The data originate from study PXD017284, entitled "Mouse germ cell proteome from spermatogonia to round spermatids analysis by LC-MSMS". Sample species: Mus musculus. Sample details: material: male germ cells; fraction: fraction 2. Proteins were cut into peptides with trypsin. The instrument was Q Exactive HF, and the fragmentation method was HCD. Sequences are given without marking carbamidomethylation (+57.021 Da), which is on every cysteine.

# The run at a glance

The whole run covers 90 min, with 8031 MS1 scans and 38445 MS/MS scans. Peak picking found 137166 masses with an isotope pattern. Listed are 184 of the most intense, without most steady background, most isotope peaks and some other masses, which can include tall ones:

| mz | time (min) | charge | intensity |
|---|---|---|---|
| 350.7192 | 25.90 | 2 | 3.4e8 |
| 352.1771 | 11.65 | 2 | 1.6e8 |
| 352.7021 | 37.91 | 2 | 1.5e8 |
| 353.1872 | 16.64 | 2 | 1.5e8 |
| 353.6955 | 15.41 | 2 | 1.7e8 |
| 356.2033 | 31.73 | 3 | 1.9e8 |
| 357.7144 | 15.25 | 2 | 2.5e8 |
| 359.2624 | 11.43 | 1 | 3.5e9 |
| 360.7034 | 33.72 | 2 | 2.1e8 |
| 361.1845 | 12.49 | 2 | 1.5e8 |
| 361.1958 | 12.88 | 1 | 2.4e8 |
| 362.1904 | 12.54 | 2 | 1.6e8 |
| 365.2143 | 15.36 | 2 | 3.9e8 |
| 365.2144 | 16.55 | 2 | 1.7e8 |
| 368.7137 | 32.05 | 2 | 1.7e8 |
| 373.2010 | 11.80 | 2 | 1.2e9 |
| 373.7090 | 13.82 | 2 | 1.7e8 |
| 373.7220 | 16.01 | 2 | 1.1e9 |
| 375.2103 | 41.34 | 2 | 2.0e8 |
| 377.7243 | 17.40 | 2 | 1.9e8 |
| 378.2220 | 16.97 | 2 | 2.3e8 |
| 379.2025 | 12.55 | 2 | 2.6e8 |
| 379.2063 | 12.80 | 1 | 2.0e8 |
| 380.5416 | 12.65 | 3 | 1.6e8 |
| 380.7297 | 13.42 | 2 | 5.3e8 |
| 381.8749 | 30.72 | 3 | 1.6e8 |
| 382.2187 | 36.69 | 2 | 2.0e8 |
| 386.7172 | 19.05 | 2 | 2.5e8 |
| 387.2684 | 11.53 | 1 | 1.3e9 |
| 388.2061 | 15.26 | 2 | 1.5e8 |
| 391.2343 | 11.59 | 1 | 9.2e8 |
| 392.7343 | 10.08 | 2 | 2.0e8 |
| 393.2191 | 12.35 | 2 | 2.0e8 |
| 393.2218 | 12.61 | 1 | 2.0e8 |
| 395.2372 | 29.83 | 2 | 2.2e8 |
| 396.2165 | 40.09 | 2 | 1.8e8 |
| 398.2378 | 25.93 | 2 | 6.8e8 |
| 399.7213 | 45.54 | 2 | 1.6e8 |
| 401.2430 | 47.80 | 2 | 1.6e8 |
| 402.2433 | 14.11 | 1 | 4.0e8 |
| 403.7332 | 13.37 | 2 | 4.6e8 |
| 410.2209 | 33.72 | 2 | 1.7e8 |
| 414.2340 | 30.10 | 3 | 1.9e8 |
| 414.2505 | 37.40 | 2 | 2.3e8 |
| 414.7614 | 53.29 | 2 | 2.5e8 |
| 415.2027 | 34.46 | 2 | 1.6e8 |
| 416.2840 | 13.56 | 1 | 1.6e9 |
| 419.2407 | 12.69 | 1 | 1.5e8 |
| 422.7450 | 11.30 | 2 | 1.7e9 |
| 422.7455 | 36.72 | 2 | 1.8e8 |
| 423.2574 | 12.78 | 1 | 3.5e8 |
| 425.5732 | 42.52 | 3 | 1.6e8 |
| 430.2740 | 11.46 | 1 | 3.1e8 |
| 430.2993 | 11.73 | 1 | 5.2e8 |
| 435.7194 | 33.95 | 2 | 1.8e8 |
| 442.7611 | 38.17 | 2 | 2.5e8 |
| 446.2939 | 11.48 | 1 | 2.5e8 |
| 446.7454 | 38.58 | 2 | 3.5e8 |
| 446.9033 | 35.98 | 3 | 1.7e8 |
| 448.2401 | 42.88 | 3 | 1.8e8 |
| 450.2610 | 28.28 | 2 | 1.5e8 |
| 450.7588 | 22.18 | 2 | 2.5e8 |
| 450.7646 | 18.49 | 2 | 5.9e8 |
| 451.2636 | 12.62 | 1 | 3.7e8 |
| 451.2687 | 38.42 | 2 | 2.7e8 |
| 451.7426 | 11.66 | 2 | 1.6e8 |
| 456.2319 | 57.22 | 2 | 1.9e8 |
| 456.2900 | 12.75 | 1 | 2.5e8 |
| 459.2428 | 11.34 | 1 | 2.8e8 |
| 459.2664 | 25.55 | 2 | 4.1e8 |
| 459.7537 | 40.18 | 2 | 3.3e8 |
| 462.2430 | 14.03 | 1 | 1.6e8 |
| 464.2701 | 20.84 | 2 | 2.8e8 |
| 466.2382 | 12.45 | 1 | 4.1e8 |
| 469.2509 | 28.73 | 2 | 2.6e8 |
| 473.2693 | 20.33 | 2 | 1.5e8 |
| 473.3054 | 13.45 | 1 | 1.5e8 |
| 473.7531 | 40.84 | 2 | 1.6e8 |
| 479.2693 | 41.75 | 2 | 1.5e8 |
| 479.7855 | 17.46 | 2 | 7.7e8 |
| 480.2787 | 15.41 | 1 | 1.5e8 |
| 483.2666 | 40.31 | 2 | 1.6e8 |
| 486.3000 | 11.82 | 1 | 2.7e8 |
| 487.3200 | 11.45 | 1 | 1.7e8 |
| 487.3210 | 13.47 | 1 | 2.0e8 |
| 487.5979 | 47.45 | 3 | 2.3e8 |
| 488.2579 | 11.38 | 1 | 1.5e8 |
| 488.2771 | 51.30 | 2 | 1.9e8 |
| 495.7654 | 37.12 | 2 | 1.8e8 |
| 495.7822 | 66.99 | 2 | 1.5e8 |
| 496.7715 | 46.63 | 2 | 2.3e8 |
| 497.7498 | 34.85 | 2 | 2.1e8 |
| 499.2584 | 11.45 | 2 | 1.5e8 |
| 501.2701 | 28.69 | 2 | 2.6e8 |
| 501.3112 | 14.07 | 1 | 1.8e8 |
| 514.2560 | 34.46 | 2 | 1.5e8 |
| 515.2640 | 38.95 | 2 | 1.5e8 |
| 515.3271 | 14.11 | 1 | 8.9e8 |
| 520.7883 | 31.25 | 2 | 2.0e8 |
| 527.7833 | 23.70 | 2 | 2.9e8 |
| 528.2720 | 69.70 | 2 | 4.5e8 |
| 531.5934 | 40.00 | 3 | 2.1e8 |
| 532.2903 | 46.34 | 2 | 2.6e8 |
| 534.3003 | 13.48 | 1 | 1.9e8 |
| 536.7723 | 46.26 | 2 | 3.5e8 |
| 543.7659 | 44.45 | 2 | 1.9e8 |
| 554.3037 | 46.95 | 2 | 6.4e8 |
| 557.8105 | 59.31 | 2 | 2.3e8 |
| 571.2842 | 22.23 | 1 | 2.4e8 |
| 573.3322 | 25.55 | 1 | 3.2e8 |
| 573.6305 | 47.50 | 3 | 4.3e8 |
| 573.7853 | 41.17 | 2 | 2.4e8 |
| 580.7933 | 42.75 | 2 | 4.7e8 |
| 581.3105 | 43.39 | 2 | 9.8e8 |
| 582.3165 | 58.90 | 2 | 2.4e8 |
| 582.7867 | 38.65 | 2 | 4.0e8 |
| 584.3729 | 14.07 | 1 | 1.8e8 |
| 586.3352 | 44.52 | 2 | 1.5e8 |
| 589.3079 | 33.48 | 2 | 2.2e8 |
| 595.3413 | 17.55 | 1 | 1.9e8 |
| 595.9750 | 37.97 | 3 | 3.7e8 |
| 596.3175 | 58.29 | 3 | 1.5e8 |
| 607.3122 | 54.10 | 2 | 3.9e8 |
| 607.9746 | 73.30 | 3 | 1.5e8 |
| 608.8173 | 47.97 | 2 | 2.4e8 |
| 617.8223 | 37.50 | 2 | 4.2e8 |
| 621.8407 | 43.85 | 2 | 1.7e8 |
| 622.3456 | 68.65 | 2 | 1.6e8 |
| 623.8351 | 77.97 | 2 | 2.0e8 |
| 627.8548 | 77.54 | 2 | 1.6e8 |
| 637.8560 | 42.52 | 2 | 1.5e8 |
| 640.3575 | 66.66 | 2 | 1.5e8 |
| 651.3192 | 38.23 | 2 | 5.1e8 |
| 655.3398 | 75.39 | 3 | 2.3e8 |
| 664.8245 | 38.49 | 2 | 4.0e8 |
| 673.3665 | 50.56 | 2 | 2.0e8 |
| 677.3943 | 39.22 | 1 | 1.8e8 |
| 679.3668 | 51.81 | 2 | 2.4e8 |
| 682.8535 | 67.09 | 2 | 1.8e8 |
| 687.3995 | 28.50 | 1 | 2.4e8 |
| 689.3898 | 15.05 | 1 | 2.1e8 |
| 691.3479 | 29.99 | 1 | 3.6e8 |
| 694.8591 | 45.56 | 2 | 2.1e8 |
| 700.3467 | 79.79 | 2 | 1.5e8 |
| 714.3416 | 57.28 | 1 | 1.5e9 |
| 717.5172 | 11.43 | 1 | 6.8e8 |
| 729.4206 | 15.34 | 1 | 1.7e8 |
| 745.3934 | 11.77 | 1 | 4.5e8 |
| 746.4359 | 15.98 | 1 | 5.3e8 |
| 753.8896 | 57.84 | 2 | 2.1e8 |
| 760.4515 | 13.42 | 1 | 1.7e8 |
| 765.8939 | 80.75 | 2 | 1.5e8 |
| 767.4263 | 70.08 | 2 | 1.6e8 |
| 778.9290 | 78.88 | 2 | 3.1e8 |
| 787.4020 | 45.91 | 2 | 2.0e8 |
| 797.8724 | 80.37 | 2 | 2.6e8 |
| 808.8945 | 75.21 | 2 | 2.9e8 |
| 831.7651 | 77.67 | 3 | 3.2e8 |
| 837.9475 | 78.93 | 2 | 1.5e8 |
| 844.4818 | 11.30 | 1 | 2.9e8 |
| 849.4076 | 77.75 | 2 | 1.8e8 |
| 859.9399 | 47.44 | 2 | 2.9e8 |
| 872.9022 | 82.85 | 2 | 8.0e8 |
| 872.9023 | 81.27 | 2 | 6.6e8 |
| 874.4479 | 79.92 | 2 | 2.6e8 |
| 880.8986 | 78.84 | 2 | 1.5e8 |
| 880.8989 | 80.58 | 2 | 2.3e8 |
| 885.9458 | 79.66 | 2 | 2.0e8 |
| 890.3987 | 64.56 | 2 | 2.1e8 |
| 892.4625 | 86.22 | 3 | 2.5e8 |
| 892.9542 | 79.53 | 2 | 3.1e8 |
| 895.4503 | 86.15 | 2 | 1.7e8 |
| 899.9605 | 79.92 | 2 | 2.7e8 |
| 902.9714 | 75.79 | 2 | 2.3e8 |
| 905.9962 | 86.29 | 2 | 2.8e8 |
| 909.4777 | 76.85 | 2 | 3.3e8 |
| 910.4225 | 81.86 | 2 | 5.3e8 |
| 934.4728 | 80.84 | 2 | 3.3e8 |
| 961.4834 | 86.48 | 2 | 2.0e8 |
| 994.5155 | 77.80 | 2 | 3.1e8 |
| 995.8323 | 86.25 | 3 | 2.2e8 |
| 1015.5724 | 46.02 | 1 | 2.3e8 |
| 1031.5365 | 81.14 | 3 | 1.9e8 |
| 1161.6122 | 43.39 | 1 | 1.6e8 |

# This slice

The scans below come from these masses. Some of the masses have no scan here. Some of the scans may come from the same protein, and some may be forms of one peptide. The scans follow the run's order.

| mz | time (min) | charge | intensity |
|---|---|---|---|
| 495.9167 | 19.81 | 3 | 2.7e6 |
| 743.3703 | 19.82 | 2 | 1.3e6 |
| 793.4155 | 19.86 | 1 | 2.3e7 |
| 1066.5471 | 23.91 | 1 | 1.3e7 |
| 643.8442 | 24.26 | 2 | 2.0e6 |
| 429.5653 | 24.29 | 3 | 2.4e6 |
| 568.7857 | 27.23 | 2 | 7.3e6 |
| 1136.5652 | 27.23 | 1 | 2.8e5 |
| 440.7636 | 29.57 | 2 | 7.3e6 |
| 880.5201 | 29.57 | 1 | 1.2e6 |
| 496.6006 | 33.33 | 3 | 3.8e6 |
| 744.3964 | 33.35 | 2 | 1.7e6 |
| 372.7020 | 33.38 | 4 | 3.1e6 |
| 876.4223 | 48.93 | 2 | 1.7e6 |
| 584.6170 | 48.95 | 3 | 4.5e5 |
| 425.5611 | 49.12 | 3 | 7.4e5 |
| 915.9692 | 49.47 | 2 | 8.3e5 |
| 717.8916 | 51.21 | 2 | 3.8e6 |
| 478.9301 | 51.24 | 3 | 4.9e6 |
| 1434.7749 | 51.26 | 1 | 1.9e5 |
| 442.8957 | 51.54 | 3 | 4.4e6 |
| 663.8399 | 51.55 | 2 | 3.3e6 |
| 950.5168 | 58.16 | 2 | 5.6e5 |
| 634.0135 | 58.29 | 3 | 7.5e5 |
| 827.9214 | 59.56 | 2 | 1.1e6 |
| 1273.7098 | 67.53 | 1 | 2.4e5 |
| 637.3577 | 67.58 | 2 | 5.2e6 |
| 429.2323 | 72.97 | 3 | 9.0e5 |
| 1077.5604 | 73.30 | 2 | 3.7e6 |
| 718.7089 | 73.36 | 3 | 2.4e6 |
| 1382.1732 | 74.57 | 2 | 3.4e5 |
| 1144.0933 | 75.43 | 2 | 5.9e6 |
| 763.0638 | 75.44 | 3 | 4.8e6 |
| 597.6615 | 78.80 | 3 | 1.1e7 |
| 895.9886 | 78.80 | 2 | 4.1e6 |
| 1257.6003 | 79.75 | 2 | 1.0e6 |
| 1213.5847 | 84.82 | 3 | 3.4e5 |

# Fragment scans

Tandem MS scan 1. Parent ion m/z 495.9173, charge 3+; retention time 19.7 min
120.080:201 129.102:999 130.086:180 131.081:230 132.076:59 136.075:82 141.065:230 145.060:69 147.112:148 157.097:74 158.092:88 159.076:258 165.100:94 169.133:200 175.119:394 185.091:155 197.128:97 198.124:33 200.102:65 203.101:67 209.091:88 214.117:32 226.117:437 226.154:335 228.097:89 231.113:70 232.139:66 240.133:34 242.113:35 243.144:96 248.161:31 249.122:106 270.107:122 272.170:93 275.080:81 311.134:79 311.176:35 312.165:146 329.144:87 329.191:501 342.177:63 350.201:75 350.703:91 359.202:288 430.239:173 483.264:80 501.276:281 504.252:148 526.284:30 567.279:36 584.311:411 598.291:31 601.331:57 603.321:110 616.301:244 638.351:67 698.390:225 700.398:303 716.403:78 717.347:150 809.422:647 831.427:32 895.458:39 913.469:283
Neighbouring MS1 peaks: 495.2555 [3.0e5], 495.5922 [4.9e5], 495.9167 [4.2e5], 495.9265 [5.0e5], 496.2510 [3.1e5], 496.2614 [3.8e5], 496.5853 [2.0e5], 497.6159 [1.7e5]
Identified fragments: Imm-F = 120.080, a2 = 131.081, b2-H2O = 141.065, y1-NH3 = 158.092, b2 = 159.076, y1 = 175.119, b3-H2O = 270.107, y3-NH3 = 342.177, y3 = 359.202, y9++ = 526.284, y5 = 584.311, y7 = 809.422
Sequence: GTEFNKPQPQPSR 99%
From: DNA excision repair protein ERCC-6-like (Ercc6l, Q8BHK9)

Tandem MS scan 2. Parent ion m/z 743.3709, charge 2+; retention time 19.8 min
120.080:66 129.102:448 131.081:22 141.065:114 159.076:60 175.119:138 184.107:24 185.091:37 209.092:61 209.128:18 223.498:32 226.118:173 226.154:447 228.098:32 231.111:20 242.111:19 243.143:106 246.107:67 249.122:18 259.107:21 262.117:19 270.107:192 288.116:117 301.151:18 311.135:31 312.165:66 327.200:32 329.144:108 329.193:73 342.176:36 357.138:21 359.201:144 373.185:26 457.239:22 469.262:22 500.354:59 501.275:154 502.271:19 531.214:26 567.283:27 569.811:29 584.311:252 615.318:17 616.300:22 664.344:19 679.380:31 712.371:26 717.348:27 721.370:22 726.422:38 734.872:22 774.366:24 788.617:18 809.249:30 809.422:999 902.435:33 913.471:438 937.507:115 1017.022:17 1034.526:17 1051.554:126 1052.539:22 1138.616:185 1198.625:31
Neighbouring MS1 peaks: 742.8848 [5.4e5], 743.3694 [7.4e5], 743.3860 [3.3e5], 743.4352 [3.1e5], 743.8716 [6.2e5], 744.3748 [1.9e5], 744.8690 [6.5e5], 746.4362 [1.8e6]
Same neutral mass as scan 1, at another charge and at about the same time. Recurring here: that scan's b2, y1, y3, y5 and y7.
Identified fragments: Imm-F = 120.080, a2 = 131.081, b2-H2O = 141.065, b2 = 159.076, y1 = 175.119, internal PS = 185.091, internal PQ = 226.118, internal KP = 226.154, internal NK = 243.143, internal FN = 262.117, b3-H2O = 270.107, b3 = 288.116, y3-NH3 = 342.176, y3 = 359.201, y8++ = 469.262, b5-H2O = 531.214, y5-NH3 = 567.283, y5 = 584.311, y11++ = 664.344, y6 = 712.371, prec-NH3++ = 734.872, b7 = 774.366, y7 = 809.422, b8 = 902.435, y8 = 937.507, y9-NH3 = 1034.526, y9 = 1051.554, y10 = 1198.625
Sequence: GTEFNKPQPQPSR 99%
From: DNA excision repair protein ERCC-6-like (Ercc6l, Q8BHK9)

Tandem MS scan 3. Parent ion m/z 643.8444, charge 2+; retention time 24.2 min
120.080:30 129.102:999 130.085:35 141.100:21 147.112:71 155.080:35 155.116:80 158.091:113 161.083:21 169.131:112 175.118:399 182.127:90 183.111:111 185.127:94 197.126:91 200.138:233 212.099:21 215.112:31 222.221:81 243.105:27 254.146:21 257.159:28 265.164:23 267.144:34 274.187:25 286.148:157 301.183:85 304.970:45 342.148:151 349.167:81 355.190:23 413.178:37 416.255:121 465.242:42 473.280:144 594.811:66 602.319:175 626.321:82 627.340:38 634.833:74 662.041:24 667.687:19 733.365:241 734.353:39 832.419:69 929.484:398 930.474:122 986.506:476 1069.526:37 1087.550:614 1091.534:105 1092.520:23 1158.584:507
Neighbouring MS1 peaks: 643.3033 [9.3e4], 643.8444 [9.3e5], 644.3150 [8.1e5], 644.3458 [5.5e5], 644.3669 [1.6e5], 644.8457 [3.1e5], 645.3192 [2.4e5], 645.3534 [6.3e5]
Identified fragments: internal GP = 155.080, y1-NH3 = 158.091, internal PV-CO = 169.131, y1 = 175.118, b2-H2O = 182.127, b2-NH3 = 183.111, internal PV = 197.126, b2 = 200.138, internal GPV = 254.146, y2-NH3 = 257.159, y2 = 274.187, b3 = 301.183, y8++ = 465.242, y4 = 473.280, y5 = 602.319, prec-H2O++ = 634.833, y6 = 733.365, y7 = 832.419, y8 = 929.484, y9 = 986.506, y10-H2O = 1069.526, y10 = 1087.550, y11 = 1158.584
Sequence: KATGPVMEQAVR 99%
From: Probable ATP-dependent RNA helicase DDX56 (Ddx56, Q9D0R4)

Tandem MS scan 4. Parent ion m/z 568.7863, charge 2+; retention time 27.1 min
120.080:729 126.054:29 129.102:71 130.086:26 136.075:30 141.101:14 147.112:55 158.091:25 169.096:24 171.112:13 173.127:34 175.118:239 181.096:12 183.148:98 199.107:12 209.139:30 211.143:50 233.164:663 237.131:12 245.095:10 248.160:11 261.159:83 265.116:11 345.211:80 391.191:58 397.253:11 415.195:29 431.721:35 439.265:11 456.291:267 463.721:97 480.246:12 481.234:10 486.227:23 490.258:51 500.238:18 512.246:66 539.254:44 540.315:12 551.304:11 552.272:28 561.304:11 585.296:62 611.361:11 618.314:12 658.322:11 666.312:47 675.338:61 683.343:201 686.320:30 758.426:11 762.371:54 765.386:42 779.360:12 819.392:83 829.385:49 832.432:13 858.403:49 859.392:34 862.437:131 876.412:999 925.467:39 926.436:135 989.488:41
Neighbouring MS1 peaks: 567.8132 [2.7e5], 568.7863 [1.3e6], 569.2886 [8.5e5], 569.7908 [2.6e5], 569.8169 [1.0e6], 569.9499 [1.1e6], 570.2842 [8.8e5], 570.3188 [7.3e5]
Identified fragments: Imm-F = 120.080, y1-NH3 = 158.091, internal IG = 171.112, y1 = 175.118, a2 = 233.164, b2 = 261.159, y3 = 391.191, y4 = 490.258, y5 = 618.314, y6 = 675.338, y7 = 762.371, y8 = 819.392, y9-H2O = 858.403, y9-NH3 = 859.392, y9 = 876.412, y10 = 989.488
Sequence: FIGGSGQVSER 99%
From: Amine oxidase [flavin-containing] B (Maob, Q8BW75)

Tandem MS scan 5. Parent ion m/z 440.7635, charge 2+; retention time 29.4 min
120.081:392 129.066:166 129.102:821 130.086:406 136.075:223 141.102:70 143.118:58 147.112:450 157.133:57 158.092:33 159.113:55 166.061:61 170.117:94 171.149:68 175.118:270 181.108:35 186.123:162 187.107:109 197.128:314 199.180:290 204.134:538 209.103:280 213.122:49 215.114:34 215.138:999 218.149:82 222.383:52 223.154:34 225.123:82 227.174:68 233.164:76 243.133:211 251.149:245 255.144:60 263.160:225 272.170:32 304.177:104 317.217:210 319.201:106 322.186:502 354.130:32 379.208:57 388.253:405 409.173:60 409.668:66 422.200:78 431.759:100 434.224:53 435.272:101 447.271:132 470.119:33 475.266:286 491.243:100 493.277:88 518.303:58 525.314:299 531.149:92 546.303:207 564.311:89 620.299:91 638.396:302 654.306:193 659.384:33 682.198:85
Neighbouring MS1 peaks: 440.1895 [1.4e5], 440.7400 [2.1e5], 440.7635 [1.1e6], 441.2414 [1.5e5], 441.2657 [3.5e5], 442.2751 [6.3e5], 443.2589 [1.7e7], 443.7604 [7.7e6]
Identified fragments: y1-H2O = 129.102, y1-NH3 = 130.086, y1 = 147.112, internal HA-CO = 181.108, y2-H2O = 186.123, y2-NH3 = 187.107, internal IL-CO = 199.180, y2 = 204.134, internal HA = 209.103, a2 = 215.138, internal LH-CO = 223.154, b2-H2O = 225.123, internal IL = 227.174, b2 = 243.133, internal LH = 251.149, y5++ = 263.160, y3 = 317.217, internal LHA = 322.186, internal HAIG = 379.208, y4 = 388.253, prec-H2O++ = 431.759, internal ILHA = 435.272, b4-H2O = 475.266, b4 = 493.277, y5 = 525.314, b5-H2O = 546.303, b5 = 564.311, y6 = 638.396, b6-H2O = 659.384
Sequence: EILHAIGK 99%
From: Amine oxidase [flavin-containing] B (Maob, Q8BW75)

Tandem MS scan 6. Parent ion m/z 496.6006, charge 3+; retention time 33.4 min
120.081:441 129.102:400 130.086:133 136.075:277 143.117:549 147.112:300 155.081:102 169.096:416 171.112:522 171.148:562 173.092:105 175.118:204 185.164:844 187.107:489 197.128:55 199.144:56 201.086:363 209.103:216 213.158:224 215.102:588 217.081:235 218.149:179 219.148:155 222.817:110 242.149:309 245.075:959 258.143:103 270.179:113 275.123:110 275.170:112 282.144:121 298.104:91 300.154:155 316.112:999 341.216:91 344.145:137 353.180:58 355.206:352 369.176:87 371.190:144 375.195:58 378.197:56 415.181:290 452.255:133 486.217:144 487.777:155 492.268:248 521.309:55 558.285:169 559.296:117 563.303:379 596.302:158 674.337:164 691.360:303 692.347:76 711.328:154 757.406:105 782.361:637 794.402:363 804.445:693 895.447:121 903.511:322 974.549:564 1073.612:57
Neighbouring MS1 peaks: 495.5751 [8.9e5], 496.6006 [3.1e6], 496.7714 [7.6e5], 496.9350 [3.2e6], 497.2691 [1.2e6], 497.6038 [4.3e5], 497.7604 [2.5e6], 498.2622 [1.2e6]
Identified fragments: y1-H2O = 129.102, y1-NH3 = 130.086, y1 = 147.112, a2 = 187.107, b2 = 215.102, y2 = 218.149, internal AVA = 242.149, internal VAV = 270.179, internal EAV-H2O = 282.144, internal DEA-H2O = 298.104, internal EAV = 300.154, internal DEA = 316.112, internal VLQ = 341.216, b3 = 344.145, y3 = 355.206, internal EAVA = 371.190, b4 = 415.181, y8++ = 452.255, y9++ = 487.777, y4 = 492.268, y5 = 563.303, y6-NH3 = 674.337, y6 = 691.360, y7 = 804.445, y8 = 903.511, y9 = 974.549, y10 = 1073.612
Sequence: VDEAVAVLQAHHAK 99%
From: a variant or close relative of Polyadenylate-binding protein 1 (Pabpc1, P29341)

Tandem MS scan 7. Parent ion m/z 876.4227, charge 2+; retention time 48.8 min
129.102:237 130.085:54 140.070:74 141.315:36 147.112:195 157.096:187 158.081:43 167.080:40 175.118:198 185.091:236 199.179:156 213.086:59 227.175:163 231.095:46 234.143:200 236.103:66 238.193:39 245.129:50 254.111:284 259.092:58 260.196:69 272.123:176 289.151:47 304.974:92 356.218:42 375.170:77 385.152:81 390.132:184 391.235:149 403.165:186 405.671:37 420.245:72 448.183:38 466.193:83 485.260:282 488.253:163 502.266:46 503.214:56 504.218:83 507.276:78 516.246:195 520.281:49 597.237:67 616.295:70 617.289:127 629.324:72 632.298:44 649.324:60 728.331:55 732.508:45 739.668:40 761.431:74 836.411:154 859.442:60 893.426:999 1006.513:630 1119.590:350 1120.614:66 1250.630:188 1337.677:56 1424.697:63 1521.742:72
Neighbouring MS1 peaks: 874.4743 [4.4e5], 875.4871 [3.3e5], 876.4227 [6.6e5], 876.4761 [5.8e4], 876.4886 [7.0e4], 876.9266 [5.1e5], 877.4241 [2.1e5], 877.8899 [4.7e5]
Identified fragments: y1-H2O = 129.102, y1-NH3 = 130.085, y1 = 147.112, internal PS-CO = 157.096, internal PS-H2O = 167.080, internal PS = 185.091, internal LL-CO = 199.179, b2-H2O = 213.086, internal LL = 227.175, b2 = 231.095, y2 = 234.143, internal ML = 245.129, internal PSS-H2O = 254.111, internal PSS = 272.123, internal PSSM = 403.165, y4 = 420.245, y5 = 507.276, internal PSSML = 516.246, b7-H2O = 728.331, y8 = 836.411, y9 = 893.426, y10 = 1006.513, y11 = 1119.590, y12 = 1250.630, y13 = 1337.677, y14 = 1424.697, y15 = 1521.742
Sequence: ETPSSMLLGSNQSSVSK 99%
From: Protein kinase C binding protein 1 (Zmynd8, Q80Y82)

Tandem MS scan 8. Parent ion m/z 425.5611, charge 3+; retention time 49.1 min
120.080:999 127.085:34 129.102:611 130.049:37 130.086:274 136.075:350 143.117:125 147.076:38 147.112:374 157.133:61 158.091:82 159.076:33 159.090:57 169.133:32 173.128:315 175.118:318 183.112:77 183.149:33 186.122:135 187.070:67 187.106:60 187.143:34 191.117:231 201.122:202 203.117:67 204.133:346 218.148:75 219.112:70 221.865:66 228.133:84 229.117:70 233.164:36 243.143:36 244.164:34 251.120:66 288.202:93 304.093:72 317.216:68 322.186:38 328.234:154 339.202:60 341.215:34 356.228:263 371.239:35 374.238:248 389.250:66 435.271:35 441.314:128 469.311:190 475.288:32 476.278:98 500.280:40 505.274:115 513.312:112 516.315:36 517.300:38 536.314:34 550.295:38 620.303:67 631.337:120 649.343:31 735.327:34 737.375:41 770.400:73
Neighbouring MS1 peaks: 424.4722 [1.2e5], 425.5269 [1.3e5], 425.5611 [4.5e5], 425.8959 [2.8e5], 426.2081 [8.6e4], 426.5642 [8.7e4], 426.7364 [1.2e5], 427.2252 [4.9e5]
Identified fragments: y1-H2O = 129.102, y1-NH3 = 130.086, y1 = 147.112, b2 = 186.122, y2-NH3 = 187.106, y2 = 204.133, internal GGI = 228.133, b3 = 243.143, internal DMG = 304.093, y3 = 317.216, a4 = 328.234, b4-NH3 = 339.202, internal GGIL = 341.215, b4 = 356.228, y4 = 374.238, a5 = 441.314, b5 = 469.311, y5 = 505.274, y6 = 620.303, y7 = 735.327, b8 = 770.400
Sequence: KGGILADDMGLGK 99%
From: DNA excision repair protein ERCC-6-like (Ercc6l, Q8BHK9)

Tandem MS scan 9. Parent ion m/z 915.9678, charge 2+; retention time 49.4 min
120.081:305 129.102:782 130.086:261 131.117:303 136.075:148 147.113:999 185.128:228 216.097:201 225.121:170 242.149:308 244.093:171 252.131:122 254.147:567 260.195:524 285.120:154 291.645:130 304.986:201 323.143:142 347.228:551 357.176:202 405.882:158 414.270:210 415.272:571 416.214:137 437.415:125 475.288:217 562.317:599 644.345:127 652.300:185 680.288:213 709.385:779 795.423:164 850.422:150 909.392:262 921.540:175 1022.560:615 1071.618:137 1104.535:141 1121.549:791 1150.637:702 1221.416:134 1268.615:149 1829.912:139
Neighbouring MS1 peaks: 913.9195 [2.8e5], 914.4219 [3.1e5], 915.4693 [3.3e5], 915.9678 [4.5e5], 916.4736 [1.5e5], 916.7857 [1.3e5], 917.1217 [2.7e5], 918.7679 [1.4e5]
Identified fragments: Imm-F = 120.081, y1-H2O = 129.102, y1-NH3 = 130.086, y1 = 147.113, internal SQ = 216.097, b2-NH3 = 225.121, b2 = 242.149, internal QD = 244.093, y2 = 260.195, internal GHQ = 323.143, y3 = 347.228, b3 = 357.176, internal SQSI = 416.214, y4 = 475.288, y5 = 562.317, y11++ = 644.345, a6 = 652.300, b6 = 680.288, y6 = 709.385, y15-NH3++ = 850.422, b8 = 909.392, y8 = 921.540, b10-NH3 = 1104.535, b10 = 1121.549, y10 = 1150.637, b11 = 1268.615
Sequence: LQDEGHQTLVFSQSIK as its M+1 isotope 99%
From: DNA excision repair protein ERCC-6-like (Ercc6l, Q8BHK9)

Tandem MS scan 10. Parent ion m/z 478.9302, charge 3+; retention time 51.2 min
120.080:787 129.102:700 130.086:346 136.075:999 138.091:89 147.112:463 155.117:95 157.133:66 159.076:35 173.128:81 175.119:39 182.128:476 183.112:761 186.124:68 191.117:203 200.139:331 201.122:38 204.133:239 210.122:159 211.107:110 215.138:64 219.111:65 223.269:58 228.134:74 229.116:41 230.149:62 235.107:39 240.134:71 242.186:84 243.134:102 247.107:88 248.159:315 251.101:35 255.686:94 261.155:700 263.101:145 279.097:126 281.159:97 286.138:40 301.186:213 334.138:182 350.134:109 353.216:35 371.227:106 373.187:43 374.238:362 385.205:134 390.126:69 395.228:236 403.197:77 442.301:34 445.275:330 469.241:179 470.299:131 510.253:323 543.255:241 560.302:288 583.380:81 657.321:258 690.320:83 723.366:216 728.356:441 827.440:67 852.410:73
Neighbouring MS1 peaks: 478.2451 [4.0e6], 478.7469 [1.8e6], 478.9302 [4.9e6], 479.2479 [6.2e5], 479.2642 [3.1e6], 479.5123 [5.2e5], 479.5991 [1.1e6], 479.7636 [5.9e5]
Identified fragments: y1-H2O = 129.102, y1-NH3 = 130.086, Imm-Y = 136.075, y1 = 147.112, y2-H2O = 186.124, y2 = 204.133, internal LGG = 228.134, b2 = 242.186, y3 = 261.155, internal YN[Deamidated]A = 350.134, b3-H2O = 353.216, b3 = 371.227, y4 = 374.238, a4 = 442.301, y5 = 445.275, b4 = 470.299, y6 = 560.302, b5 = 583.380, y7 = 723.366, y8 = 852.410
Sequence: LKEVLEYN[Deamidated]ALGGK 99%
From: Farnesyl pyrophosphate synthase (Fdps, Q920E5)

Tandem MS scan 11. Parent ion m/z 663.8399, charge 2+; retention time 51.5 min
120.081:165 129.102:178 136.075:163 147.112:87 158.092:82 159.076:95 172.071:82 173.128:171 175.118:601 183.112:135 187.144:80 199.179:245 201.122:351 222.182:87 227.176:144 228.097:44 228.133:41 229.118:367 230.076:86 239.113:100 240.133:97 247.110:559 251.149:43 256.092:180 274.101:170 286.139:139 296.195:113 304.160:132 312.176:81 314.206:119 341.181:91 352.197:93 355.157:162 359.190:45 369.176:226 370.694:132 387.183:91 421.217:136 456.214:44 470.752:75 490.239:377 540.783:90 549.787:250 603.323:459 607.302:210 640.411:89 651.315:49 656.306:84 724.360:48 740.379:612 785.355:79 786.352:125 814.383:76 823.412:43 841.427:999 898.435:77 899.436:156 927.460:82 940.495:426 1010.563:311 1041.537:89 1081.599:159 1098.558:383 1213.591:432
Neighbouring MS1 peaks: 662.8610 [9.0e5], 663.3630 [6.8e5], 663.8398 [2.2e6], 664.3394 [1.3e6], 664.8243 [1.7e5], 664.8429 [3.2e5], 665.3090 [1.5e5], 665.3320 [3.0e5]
Identified fragments: y1-NH3 = 158.092, internal GT = 159.076, y1 = 175.118, a2 = 201.122, b2 = 229.118, internal TH = 239.113, internal HL = 251.149, internal DGT-H2O = 256.092, internal DGT = 274.101, b3 = 286.139, y2 = 304.160, internal THL = 352.197, a4 = 359.190, b4-H2O = 369.176, y5++ = 370.694, b4 = 387.183, y6++ = 421.217, y7++ = 470.752, y3 = 490.239, y9-H2O++ = 540.783, y9++ = 549.787, y4 = 603.323, y10++ = 607.302, b7 = 724.360, y5 = 740.379, y6-H2O = 823.412, y6 = 841.427, y7 = 940.495, y8 = 1041.537, y9 = 1098.558, y10 = 1213.591
Sequence: IDGTVTHLWER 99%
From: DNA excision repair protein ERCC-6-like (Ercc6l, Q8BHK9)
Probably co-isolated: LLSLLEQSEHR [z=2] - b2 = 227.176, y2 = 312.176, b3 = 314.206, y5 = 656.306, y6 = 785.355, y7 = 898.435

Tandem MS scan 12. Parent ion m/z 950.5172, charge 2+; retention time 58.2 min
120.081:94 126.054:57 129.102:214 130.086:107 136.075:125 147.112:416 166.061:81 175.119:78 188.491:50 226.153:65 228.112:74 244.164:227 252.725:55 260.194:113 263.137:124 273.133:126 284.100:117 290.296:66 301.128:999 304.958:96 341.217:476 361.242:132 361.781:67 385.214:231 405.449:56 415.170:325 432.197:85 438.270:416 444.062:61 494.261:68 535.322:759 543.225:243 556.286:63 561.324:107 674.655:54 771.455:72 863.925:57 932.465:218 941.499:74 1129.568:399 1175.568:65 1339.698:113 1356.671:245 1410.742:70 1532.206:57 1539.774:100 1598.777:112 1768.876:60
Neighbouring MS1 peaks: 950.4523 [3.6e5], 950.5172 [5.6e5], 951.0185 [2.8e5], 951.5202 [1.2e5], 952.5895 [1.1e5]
Identified fragments: y1-H2O = 129.102, y1-NH3 = 130.086, y1 = 147.112, y2 = 260.194, internal GAVI = 341.217, y3 = 361.242, b3 = 385.214, b11-H2O++ = 556.286, y5 = 561.324, y7 = 771.455, b9 = 941.499, b11 = 1129.568, b13 = 1339.698, b14 = 1410.742, b15 = 1539.774
Sequence: RIDGAVISESTPIAETIK 90%
From: Lamina-associated polypeptide 2, isoforms beta/delta/epsilon/gamma (Tmpo, Q61029)

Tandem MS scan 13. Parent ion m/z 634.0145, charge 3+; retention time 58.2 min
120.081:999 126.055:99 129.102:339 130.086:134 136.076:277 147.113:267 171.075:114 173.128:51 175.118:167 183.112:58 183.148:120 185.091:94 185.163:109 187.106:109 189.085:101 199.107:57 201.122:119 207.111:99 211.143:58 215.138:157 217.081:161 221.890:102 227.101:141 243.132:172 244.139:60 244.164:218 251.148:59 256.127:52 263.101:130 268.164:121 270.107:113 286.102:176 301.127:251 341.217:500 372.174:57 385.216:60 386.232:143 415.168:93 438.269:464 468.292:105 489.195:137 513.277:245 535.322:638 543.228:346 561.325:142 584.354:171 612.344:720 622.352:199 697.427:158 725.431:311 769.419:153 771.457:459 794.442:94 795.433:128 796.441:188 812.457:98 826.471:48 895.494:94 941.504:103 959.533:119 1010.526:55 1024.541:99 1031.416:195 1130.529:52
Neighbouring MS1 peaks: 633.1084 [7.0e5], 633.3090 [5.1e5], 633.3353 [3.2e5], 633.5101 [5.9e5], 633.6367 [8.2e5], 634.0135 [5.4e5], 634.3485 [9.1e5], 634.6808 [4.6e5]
The same neutral mass as scan 12, in a different charge state and at about the same time. Recurring here: that scan's b3, b9, y1, y5 and y7.
Identified fragments: y1-H2O = 129.102, y1-NH3 = 130.086, y1 = 147.113, internal GAVI = 341.217, b3 = 385.216, y7++ = 386.232, b5 = 513.277, y5 = 561.325, b6 = 612.344, b7 = 725.431, y7 = 771.457, b8-H2O = 794.442, b8-NH3 = 795.433, b8 = 812.457, b9 = 941.504, y9 = 959.533, b10-H2O = 1010.526
Sequence: RIDGAVISESTPIAETIK 99%
From: Lamina-associated polypeptide 2, isoforms beta/delta/epsilon/gamma (Tmpo, Q61029)

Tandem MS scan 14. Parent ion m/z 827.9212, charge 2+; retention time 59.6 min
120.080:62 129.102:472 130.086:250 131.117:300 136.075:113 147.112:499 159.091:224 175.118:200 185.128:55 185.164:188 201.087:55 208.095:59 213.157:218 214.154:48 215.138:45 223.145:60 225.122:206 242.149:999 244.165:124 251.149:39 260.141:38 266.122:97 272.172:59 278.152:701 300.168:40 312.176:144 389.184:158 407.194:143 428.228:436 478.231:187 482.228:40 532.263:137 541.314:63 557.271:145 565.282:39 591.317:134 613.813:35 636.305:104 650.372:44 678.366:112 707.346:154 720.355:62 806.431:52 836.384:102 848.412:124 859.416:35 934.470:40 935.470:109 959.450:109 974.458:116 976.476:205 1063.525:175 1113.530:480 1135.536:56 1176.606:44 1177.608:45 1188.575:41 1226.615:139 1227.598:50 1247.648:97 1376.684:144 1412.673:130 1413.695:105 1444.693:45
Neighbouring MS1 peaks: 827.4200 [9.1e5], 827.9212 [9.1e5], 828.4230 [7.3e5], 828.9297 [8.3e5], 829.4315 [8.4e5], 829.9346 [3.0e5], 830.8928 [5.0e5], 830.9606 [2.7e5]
Identified fragments: y1-H2O = 129.102, y1-NH3 = 130.086, y1 = 147.112, Imm-W = 159.091, internal LA = 185.128, internal AE = 201.087, a2 = 214.154, b2-NH3 = 225.122, b2 = 242.149, internal LH = 251.149, y2-H2O = 260.141, internal HQ = 266.122, internal WL-CO = 272.172, y2 = 278.152, internal WL = 300.168, y3-H2O = 389.184, y3 = 407.194, b3 = 428.228, y4 = 478.231, b8++ = 532.263, b4 = 541.314, y9++ = 557.271, internal QWLH = 565.282, y5 = 591.317, y10++ = 613.813, a5 = 650.372, b5 = 678.366, y6 = 720.355, b6 = 806.431, y7 = 848.412, y8-NH3 = 959.450, y8 = 976.476, b8 = 1063.525, y9 = 1113.530, b9 = 1176.606, b9 isotope = 1177.608, y10 = 1226.615, b10 = 1247.648, b11 = 1376.684, y11 = 1412.673
Sequence: LQWLHQQELAEMK as its M+1 isotope 99%
From: Protein kinase C binding protein 1 (Zmynd8, Q80Y82)

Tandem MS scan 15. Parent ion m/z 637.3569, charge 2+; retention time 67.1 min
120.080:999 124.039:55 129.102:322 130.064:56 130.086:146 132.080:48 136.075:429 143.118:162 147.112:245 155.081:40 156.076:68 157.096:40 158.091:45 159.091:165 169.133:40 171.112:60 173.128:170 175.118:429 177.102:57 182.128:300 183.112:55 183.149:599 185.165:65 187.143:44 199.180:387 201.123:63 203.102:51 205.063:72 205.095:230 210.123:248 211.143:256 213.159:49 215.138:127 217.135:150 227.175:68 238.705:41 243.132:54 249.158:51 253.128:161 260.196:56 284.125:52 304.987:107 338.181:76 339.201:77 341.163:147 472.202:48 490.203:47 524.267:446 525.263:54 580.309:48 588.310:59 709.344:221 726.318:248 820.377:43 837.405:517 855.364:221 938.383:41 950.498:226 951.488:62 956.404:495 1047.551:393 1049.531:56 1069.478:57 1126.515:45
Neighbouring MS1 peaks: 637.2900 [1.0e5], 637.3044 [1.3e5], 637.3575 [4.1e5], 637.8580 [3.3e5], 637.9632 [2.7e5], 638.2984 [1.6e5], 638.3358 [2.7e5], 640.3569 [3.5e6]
Identified fragments: Imm-Y = 136.075, y1-NH3 = 158.091, y1 = 175.118, a2 = 199.180, b2 = 227.175, y2 = 338.181, internal PLQ = 339.201, y8++ = 524.267, y4 = 580.309, y5 = 709.344, y6-NH3 = 820.377, y6 = 837.405, y7 = 950.498, y8 = 1047.551
Sequence: LLPLQEEIYR 99%
From: DNA excision repair protein ERCC-6-like (Ercc6l, Q8BHK9)

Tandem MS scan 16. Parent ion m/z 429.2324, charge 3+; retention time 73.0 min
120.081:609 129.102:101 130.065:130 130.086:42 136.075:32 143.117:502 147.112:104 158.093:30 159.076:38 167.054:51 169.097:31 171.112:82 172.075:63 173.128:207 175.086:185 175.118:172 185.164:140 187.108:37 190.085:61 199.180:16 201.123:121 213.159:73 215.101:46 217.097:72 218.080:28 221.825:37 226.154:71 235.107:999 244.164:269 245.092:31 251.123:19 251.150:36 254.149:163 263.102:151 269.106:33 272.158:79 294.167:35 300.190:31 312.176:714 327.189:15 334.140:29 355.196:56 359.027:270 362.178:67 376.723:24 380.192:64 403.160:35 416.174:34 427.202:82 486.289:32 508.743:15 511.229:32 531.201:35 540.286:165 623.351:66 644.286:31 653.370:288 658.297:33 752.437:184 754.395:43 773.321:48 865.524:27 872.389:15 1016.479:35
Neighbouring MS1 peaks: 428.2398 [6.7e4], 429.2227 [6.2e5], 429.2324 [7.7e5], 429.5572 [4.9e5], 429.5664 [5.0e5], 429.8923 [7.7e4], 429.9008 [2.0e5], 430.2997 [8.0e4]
Identified fragments: Imm-F = 120.081, y1-NH3 = 158.093, internal AS = 159.076, internal SI-CO = 173.128, y1 = 175.118, internal IV-CO = 185.164, internal SI = 201.123, internal IV = 213.159, a2 = 235.107, b2-H2O = 245.092, internal ASI-H2O = 254.149, b2 = 263.102, internal ASI = 272.158, y2-H2O = 294.167, internal SIV = 300.190, y2 = 312.176, y5++ = 327.189, b3 = 334.140, y6++ = 376.723, b4-H2O = 403.160, y3 = 427.202, y4 = 540.286, y5 = 653.370, y6 = 752.437, y7 = 865.524
Sequence: DFASIVLLDHR 99%
From: ATP-dependent DNA helicase DDX11 (Ddx11, Q6AXC6)

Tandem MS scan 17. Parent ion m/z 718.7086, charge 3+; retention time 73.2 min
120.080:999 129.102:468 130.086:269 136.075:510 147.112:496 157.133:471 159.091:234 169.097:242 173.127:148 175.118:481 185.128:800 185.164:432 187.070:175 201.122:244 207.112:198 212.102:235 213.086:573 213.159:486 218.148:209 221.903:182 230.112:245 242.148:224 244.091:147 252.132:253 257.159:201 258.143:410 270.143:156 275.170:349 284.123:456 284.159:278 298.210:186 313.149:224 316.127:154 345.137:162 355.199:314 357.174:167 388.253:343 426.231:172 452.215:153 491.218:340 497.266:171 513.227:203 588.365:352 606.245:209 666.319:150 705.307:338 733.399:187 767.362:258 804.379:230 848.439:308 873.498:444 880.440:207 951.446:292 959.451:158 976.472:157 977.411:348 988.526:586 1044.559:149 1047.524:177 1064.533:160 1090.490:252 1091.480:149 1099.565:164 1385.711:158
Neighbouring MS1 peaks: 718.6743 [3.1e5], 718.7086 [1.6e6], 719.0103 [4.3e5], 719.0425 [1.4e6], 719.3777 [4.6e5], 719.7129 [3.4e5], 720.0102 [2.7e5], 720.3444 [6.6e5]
Identified fragments: y1-H2O = 129.102, y1-NH3 = 130.086, y1 = 147.112, a2 = 157.133, b2 = 185.128, internal PAT-H2O = 252.132, y2-H2O = 257.159, y2-NH3 = 258.143, internal PAT = 270.143, y2 = 275.170, internal PDA = 284.123, b3 = 298.210, internal TQD = 345.137, y3 = 388.253, internal PDAPA = 452.215, internal PATQD = 513.227, y5 = 588.365, b9-H2O = 848.439, y8 = 873.498, y9 = 988.526, y10-NH3 = 1099.565, y13 = 1385.711
Sequence: LAISTPDAPATQDGVESLLQK 90%
From: N(6)-adenosine-methyltransferase catalytic subunit METTL3 (Mettl3, Q8C3P7)

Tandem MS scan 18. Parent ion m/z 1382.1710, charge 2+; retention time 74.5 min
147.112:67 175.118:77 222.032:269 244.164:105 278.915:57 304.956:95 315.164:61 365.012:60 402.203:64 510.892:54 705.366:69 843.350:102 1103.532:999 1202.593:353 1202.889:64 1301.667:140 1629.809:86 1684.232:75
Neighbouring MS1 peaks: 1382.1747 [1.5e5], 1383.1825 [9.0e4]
Identified fragments: y1 = 147.112, y2 = 244.164, b3 = 315.164, b4 = 402.203, y10 = 1103.532, y11 = 1202.593, y12 = 1301.667
Sequence: NSLSSTSDNQVTNLVVPSVDENAFPK as its M+1 isotope 90%
From: MAX gene-associated protein (Mga, A2AWL7)

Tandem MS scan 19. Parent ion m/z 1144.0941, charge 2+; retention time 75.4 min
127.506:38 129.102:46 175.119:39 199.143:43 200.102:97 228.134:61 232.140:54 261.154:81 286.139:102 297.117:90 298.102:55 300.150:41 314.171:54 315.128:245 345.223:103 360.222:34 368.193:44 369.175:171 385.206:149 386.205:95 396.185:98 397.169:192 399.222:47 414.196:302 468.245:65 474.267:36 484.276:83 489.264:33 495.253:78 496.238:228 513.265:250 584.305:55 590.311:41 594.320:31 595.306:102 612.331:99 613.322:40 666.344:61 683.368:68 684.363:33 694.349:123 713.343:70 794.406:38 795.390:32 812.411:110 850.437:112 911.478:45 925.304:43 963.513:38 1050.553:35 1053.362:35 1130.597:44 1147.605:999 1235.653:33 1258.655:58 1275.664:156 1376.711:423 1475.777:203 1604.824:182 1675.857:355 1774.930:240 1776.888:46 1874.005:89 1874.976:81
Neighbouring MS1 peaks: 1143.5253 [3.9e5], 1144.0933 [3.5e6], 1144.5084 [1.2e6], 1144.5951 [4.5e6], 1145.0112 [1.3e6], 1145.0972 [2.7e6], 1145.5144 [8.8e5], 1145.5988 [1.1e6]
Identified fragments: y1 = 175.119, internal VV = 199.143, b2 = 200.102, y2 = 232.140, internal ADV = 286.139, b3-H2O = 297.117, b3-NH3 = 298.102, internal DVV = 314.171, b3 = 315.128, y3 = 345.223, internal ADVV = 385.206, a4 = 386.205, b4-H2O = 396.185, b4-NH3 = 397.169, internal VVAE = 399.222, b4 = 414.196, y4 = 474.267, b5-H2O = 495.253, b5-NH3 = 496.238, b5 = 513.265, b6-H2O = 594.320, b6-NH3 = 595.306, b6 = 612.331, b7-NH3 = 666.344, b7 = 683.368, y6 = 694.349, b8-H2O = 794.406, b8-NH3 = 795.390, b8 = 812.411, y8 = 850.437, b9 = 911.478, y9 = 963.513, y10 = 1050.553, y11 = 1147.605, y12 = 1275.664, y13 = 1376.711, y14 = 1475.777, y15 = 1604.824, y16 = 1675.857, y17 = 1774.930, y18 = 1874.005
Sequence: QADVVVAEVTQPSLGVGYELGR 99%
From: 5-hydroxymethyl-dUMP N-hydrolase (Dnph1, Q80VJ3)

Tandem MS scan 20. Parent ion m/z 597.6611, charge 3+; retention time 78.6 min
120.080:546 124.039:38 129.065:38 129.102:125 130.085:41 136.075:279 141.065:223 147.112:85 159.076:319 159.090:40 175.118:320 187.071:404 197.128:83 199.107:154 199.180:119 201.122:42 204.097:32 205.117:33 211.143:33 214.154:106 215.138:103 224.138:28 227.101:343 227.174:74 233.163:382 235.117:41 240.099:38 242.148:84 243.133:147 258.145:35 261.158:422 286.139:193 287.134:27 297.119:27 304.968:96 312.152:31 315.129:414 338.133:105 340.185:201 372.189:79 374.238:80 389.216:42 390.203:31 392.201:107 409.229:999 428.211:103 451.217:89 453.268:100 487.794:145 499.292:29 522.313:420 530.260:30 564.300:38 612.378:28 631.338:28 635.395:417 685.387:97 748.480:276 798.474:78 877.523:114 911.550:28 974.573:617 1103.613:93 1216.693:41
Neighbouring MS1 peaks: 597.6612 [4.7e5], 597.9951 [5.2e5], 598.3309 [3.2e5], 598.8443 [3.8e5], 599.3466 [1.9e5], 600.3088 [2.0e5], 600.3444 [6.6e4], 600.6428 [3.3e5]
Identified fragments: Imm-F = 120.080, a2 = 159.076, y1 = 175.118, b2 = 187.071, internal EP-CO = 199.107, internal LI-CO = 199.180, y3++ = 205.117, internal IP = 211.143, internal QL-CO = 214.154, internal LE-CO = 215.138, internal EP = 227.101, internal LI = 227.174, internal LF-CO = 233.163, internal PH = 235.117, internal QL = 242.148, internal LE = 243.133, internal LF = 261.158, a3 = 287.134, b3-H2O = 297.119, b3 = 315.129, internal LEP = 340.185, internal FLE-H2O = 372.189, internal QLF = 389.216, internal FLE = 390.203, y3-NH3 = 392.201, y3 = 409.229, b4 = 428.211, internal PELI = 453.268, y8++ = 487.794, y4 = 522.313, y5 = 635.395, y6 = 748.480, y7 = 877.523, y8 = 974.573, y9 = 1103.613, y10 = 1216.693
Sequence: GEQLFLEPELIIPHR 99%
From: Sphingomyelin phosphodiesterase 4 (Smpd4, Q6ZPR5)

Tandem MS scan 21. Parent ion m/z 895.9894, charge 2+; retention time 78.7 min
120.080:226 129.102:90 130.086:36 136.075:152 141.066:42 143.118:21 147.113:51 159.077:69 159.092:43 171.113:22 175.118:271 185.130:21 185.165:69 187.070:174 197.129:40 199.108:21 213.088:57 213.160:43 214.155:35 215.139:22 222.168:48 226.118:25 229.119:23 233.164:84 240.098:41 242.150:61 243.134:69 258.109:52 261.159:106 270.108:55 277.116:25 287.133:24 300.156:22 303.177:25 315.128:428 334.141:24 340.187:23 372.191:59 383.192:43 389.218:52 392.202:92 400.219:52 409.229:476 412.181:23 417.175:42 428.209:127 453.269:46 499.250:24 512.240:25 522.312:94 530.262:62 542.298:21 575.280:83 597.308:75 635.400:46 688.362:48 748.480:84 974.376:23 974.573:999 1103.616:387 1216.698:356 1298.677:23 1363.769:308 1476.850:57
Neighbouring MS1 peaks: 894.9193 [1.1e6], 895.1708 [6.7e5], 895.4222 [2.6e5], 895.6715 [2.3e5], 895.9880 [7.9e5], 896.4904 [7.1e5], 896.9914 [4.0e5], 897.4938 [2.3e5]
Same neutral mass as scan 20, in a different charge state and at about the same time. Recurring here: that scan's y1, y3, y4, y5, y6, y8, y9 and y10.
Identified fragments: Imm-F = 120.080, a2 = 159.077, y1 = 175.118, b2 = 187.070, internal QL-CO = 214.155, internal LE-CO = 215.139, internal LF-CO = 233.164, internal EQ-H2O = 240.098, internal QL = 242.150, internal LE = 243.134, internal EQ = 258.109, internal LF = 261.159, a3 = 287.133, b3 = 315.128, internal LEP = 340.187, internal QLF = 389.218, y3-NH3 = 392.202, a4 = 400.219, y3 = 409.229, b4 = 428.209, internal PELI = 453.269, y4 = 522.312, b5 = 575.280, y5 = 635.400, b6 = 688.362, y6 = 748.480, y8 = 974.573, y9 = 1103.616, y10 = 1216.698, y11 = 1363.769, y12 = 1476.850
Sequence: GEQLFLEPELIIPHR 99%
From: Sphingomyelin phosphodiesterase 4 (Smpd4, Q6ZPR5)

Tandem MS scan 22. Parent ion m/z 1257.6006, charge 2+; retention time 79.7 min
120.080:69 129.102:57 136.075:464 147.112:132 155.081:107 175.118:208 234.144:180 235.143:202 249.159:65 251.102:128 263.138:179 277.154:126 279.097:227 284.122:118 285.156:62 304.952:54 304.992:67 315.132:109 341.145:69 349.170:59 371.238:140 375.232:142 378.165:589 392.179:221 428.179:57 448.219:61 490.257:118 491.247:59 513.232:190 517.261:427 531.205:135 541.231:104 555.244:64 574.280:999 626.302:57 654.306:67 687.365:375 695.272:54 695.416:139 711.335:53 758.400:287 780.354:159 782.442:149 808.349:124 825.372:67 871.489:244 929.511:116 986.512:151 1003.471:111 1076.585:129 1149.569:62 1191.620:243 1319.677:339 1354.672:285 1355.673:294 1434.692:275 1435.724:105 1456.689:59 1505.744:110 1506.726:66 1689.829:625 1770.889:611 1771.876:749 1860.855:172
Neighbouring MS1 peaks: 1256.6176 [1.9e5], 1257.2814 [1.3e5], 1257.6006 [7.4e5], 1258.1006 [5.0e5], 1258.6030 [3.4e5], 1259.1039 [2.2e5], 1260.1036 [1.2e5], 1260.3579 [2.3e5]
Identified fragments: y1-H2O = 129.102, Imm-Y = 136.075, y1 = 147.112, internal GP = 155.081, y2 = 234.144, a2 = 235.143, internal YL-CO = 249.159, internal DY-CO = 251.102, b2 = 263.138, internal YL = 277.154, internal DY = 279.097, internal PAD = 284.122, internal LGN = 285.156, internal GPAD = 341.145, y3 = 349.170, b3 = 378.165, internal DYL = 392.179, internal PSAN[Deamidated]G = 428.179, internal YLGN = 448.219, internal VDYL = 491.247, a4 = 513.232, y5 = 517.261, b4 = 541.231, y6 = 574.280, b5 = 654.306, y7 = 687.365, b6 = 711.335, y8 = 758.400, b7-NH3 = 808.349, b7 = 825.372, y9 = 871.489, y10 = 986.512, y11 = 1149.569, y13 = 1319.677, y14 = 1434.692, y15 = 1505.744, y17 = 1689.829
Sequence: YVDYLGNPSAN[Deamidated]GLYDLALGPADSK 99%
From: DNA-directed RNA polymerase I subunit RPA1 (Polr1a, O35134)

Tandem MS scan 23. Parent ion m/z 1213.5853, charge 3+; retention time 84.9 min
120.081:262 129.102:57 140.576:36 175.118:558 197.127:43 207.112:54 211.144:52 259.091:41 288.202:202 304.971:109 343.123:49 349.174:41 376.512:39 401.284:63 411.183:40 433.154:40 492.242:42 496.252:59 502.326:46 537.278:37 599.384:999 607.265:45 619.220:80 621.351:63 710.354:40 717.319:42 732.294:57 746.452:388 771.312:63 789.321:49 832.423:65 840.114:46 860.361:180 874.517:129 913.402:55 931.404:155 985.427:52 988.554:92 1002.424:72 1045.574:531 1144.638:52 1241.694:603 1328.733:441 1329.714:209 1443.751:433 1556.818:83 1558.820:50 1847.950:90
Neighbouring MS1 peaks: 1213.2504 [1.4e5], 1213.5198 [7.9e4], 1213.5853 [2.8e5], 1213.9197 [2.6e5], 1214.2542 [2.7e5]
Identified fragments: Imm-F = 120.081, y1 = 175.118, internal PV = 197.127, internal EE = 259.091, y2 = 288.202, b4-H2O = 343.123, y3 = 401.284, internal SSEE = 433.154, internal PVGNQ = 496.252, y4 = 502.326, y5 = 599.384, b6 = 619.220, y11++ = 621.351, b7 = 732.294, y6 = 746.452, b8-H2O = 771.312, b8 = 789.321, b9 = 860.361, y7 = 874.517, b10 = 931.404, y8 = 988.554, b11 = 1002.424, y9 = 1045.574, y10 = 1144.638, y11 = 1241.694, y12 = 1328.733, y13 = 1443.751, y14 = 1556.818, y17 = 1847.950
Sequence: ADSSEELGAAAETLETQSGSFLDSPVGNQFPTLIR as its M+1 isotope 99%
From: Protein 4.1 (Epb41, A0A068WAQ5)

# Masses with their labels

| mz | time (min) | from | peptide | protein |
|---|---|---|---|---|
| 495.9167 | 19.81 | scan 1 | GTEFNKPQPQPSR | Ercc6l |
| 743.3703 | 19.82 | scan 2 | GTEFNKPQPQPSR | Ercc6l |
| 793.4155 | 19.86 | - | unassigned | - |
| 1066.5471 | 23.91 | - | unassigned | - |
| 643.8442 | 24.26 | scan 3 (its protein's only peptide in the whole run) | KATGPVMEQAVR | Ddx56 (rests on one peptide) |
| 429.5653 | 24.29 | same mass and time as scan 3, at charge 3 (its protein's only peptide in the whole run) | KATGPVMEQAVR | Ddx56 (rests on one peptide) |
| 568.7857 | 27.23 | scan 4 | FIGGSGQVSER | Maob |
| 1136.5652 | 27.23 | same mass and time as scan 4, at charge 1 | FIGGSGQVSER | Maob |
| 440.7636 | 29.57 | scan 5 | EILHAIGK | Maob |
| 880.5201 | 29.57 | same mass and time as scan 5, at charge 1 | EILHAIGK | Maob |
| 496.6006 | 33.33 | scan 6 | VDEAVAVLQAHHAK | a variant or close relative of Pabpc1 |
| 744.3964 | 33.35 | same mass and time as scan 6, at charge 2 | VDEAVAVLQAHHAK | a variant or close relative of Pabpc1 |
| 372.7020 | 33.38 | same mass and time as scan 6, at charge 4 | VDEAVAVLQAHHAK | a variant or close relative of Pabpc1 |
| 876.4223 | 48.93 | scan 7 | ETPSSMLLGSNQSSVSK | Zmynd8 |
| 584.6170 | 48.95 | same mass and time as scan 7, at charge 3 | ETPSSMLLGSNQSSVSK | Zmynd8 |
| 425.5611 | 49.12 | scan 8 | KGGILADDMGLGK | Ercc6l |
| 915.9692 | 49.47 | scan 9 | LQDEGHQTLVFSQSIK as its M+1 isotope | Ercc6l |
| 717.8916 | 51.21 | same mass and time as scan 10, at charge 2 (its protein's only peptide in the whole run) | LKEVLEYN[Deamidated]ALGGK | Fdps (rests on one peptide) |
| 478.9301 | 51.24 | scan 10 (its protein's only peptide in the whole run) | LKEVLEYN[Deamidated]ALGGK | Fdps (rests on one peptide) |
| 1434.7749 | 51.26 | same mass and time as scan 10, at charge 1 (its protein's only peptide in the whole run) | LKEVLEYN[Deamidated]ALGGK | Fdps (rests on one peptide) |
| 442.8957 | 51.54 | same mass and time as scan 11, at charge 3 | IDGTVTHLWER | Ercc6l |
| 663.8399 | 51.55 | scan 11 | IDGTVTHLWER | Ercc6l |
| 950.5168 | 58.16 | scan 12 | RIDGAVISESTPIAETIK | Tmpo |
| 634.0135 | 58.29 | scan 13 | RIDGAVISESTPIAETIK | Tmpo |
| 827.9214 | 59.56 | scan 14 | LQWLHQQELAEMK as its M+1 isotope | Zmynd8 |
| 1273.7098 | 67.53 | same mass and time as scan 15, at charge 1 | LLPLQEEIYR | Ercc6l |
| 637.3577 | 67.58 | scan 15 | LLPLQEEIYR | Ercc6l |
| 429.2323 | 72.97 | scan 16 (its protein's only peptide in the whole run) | DFASIVLLDHR | Ddx11 (rests on one peptide) |
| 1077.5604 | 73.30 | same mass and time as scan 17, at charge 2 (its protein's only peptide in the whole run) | LAISTPDAPATQDGVESLLQK | Mettl3 (rests on one peptide) |
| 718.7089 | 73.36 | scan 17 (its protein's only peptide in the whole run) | LAISTPDAPATQDGVESLLQK | Mettl3 (rests on one peptide) |
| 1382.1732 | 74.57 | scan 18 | NSLSSTSDNQVTNLVVPSVDENAFPK as its M+1 isotope | Mga |
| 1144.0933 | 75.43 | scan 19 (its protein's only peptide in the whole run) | QADVVVAEVTQPSLGVGYELGR | Dnph1 (rests on one peptide) |
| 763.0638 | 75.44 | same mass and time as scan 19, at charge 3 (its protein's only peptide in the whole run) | QADVVVAEVTQPSLGVGYELGR | Dnph1 (rests on one peptide) |
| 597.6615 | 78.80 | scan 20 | GEQLFLEPELIIPHR | Smpd4 |
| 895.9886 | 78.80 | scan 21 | GEQLFLEPELIIPHR | Smpd4 |
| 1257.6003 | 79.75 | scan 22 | YVDYLGNPSAN[Deamidated]GLYDLALGPADSK | Polr1a |
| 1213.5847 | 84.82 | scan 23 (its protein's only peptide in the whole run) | ADSSEELGAAAETLETQSGSFLDSPVGNQFPTLIR as its M+1 isotope | Epb41 (rests on one peptide) |

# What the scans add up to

- Scans 1, 2, 8, 9, 11 and 15: 5 peptides of DNA excision repair protein ERCC-6-like (Ercc6l, Q8BHK9). These scans cover residues 117-129, 374-383, 475-490, 509-519 and 744-756 of its 1240 residues.
- Scans 4 and 5: 2 peptides of Amine oxidase [flavin-containing] B (Maob, Q8BW75). These scans cover residues 210-220 and 449-456 of its 520 residues.
- Scans 7 and 14: 2 peptides of Protein kinase C binding protein 1 (Zmynd8, Q80Y82). These scans cover residues 1006-1018 and 1165-1181 of its 1255 residues.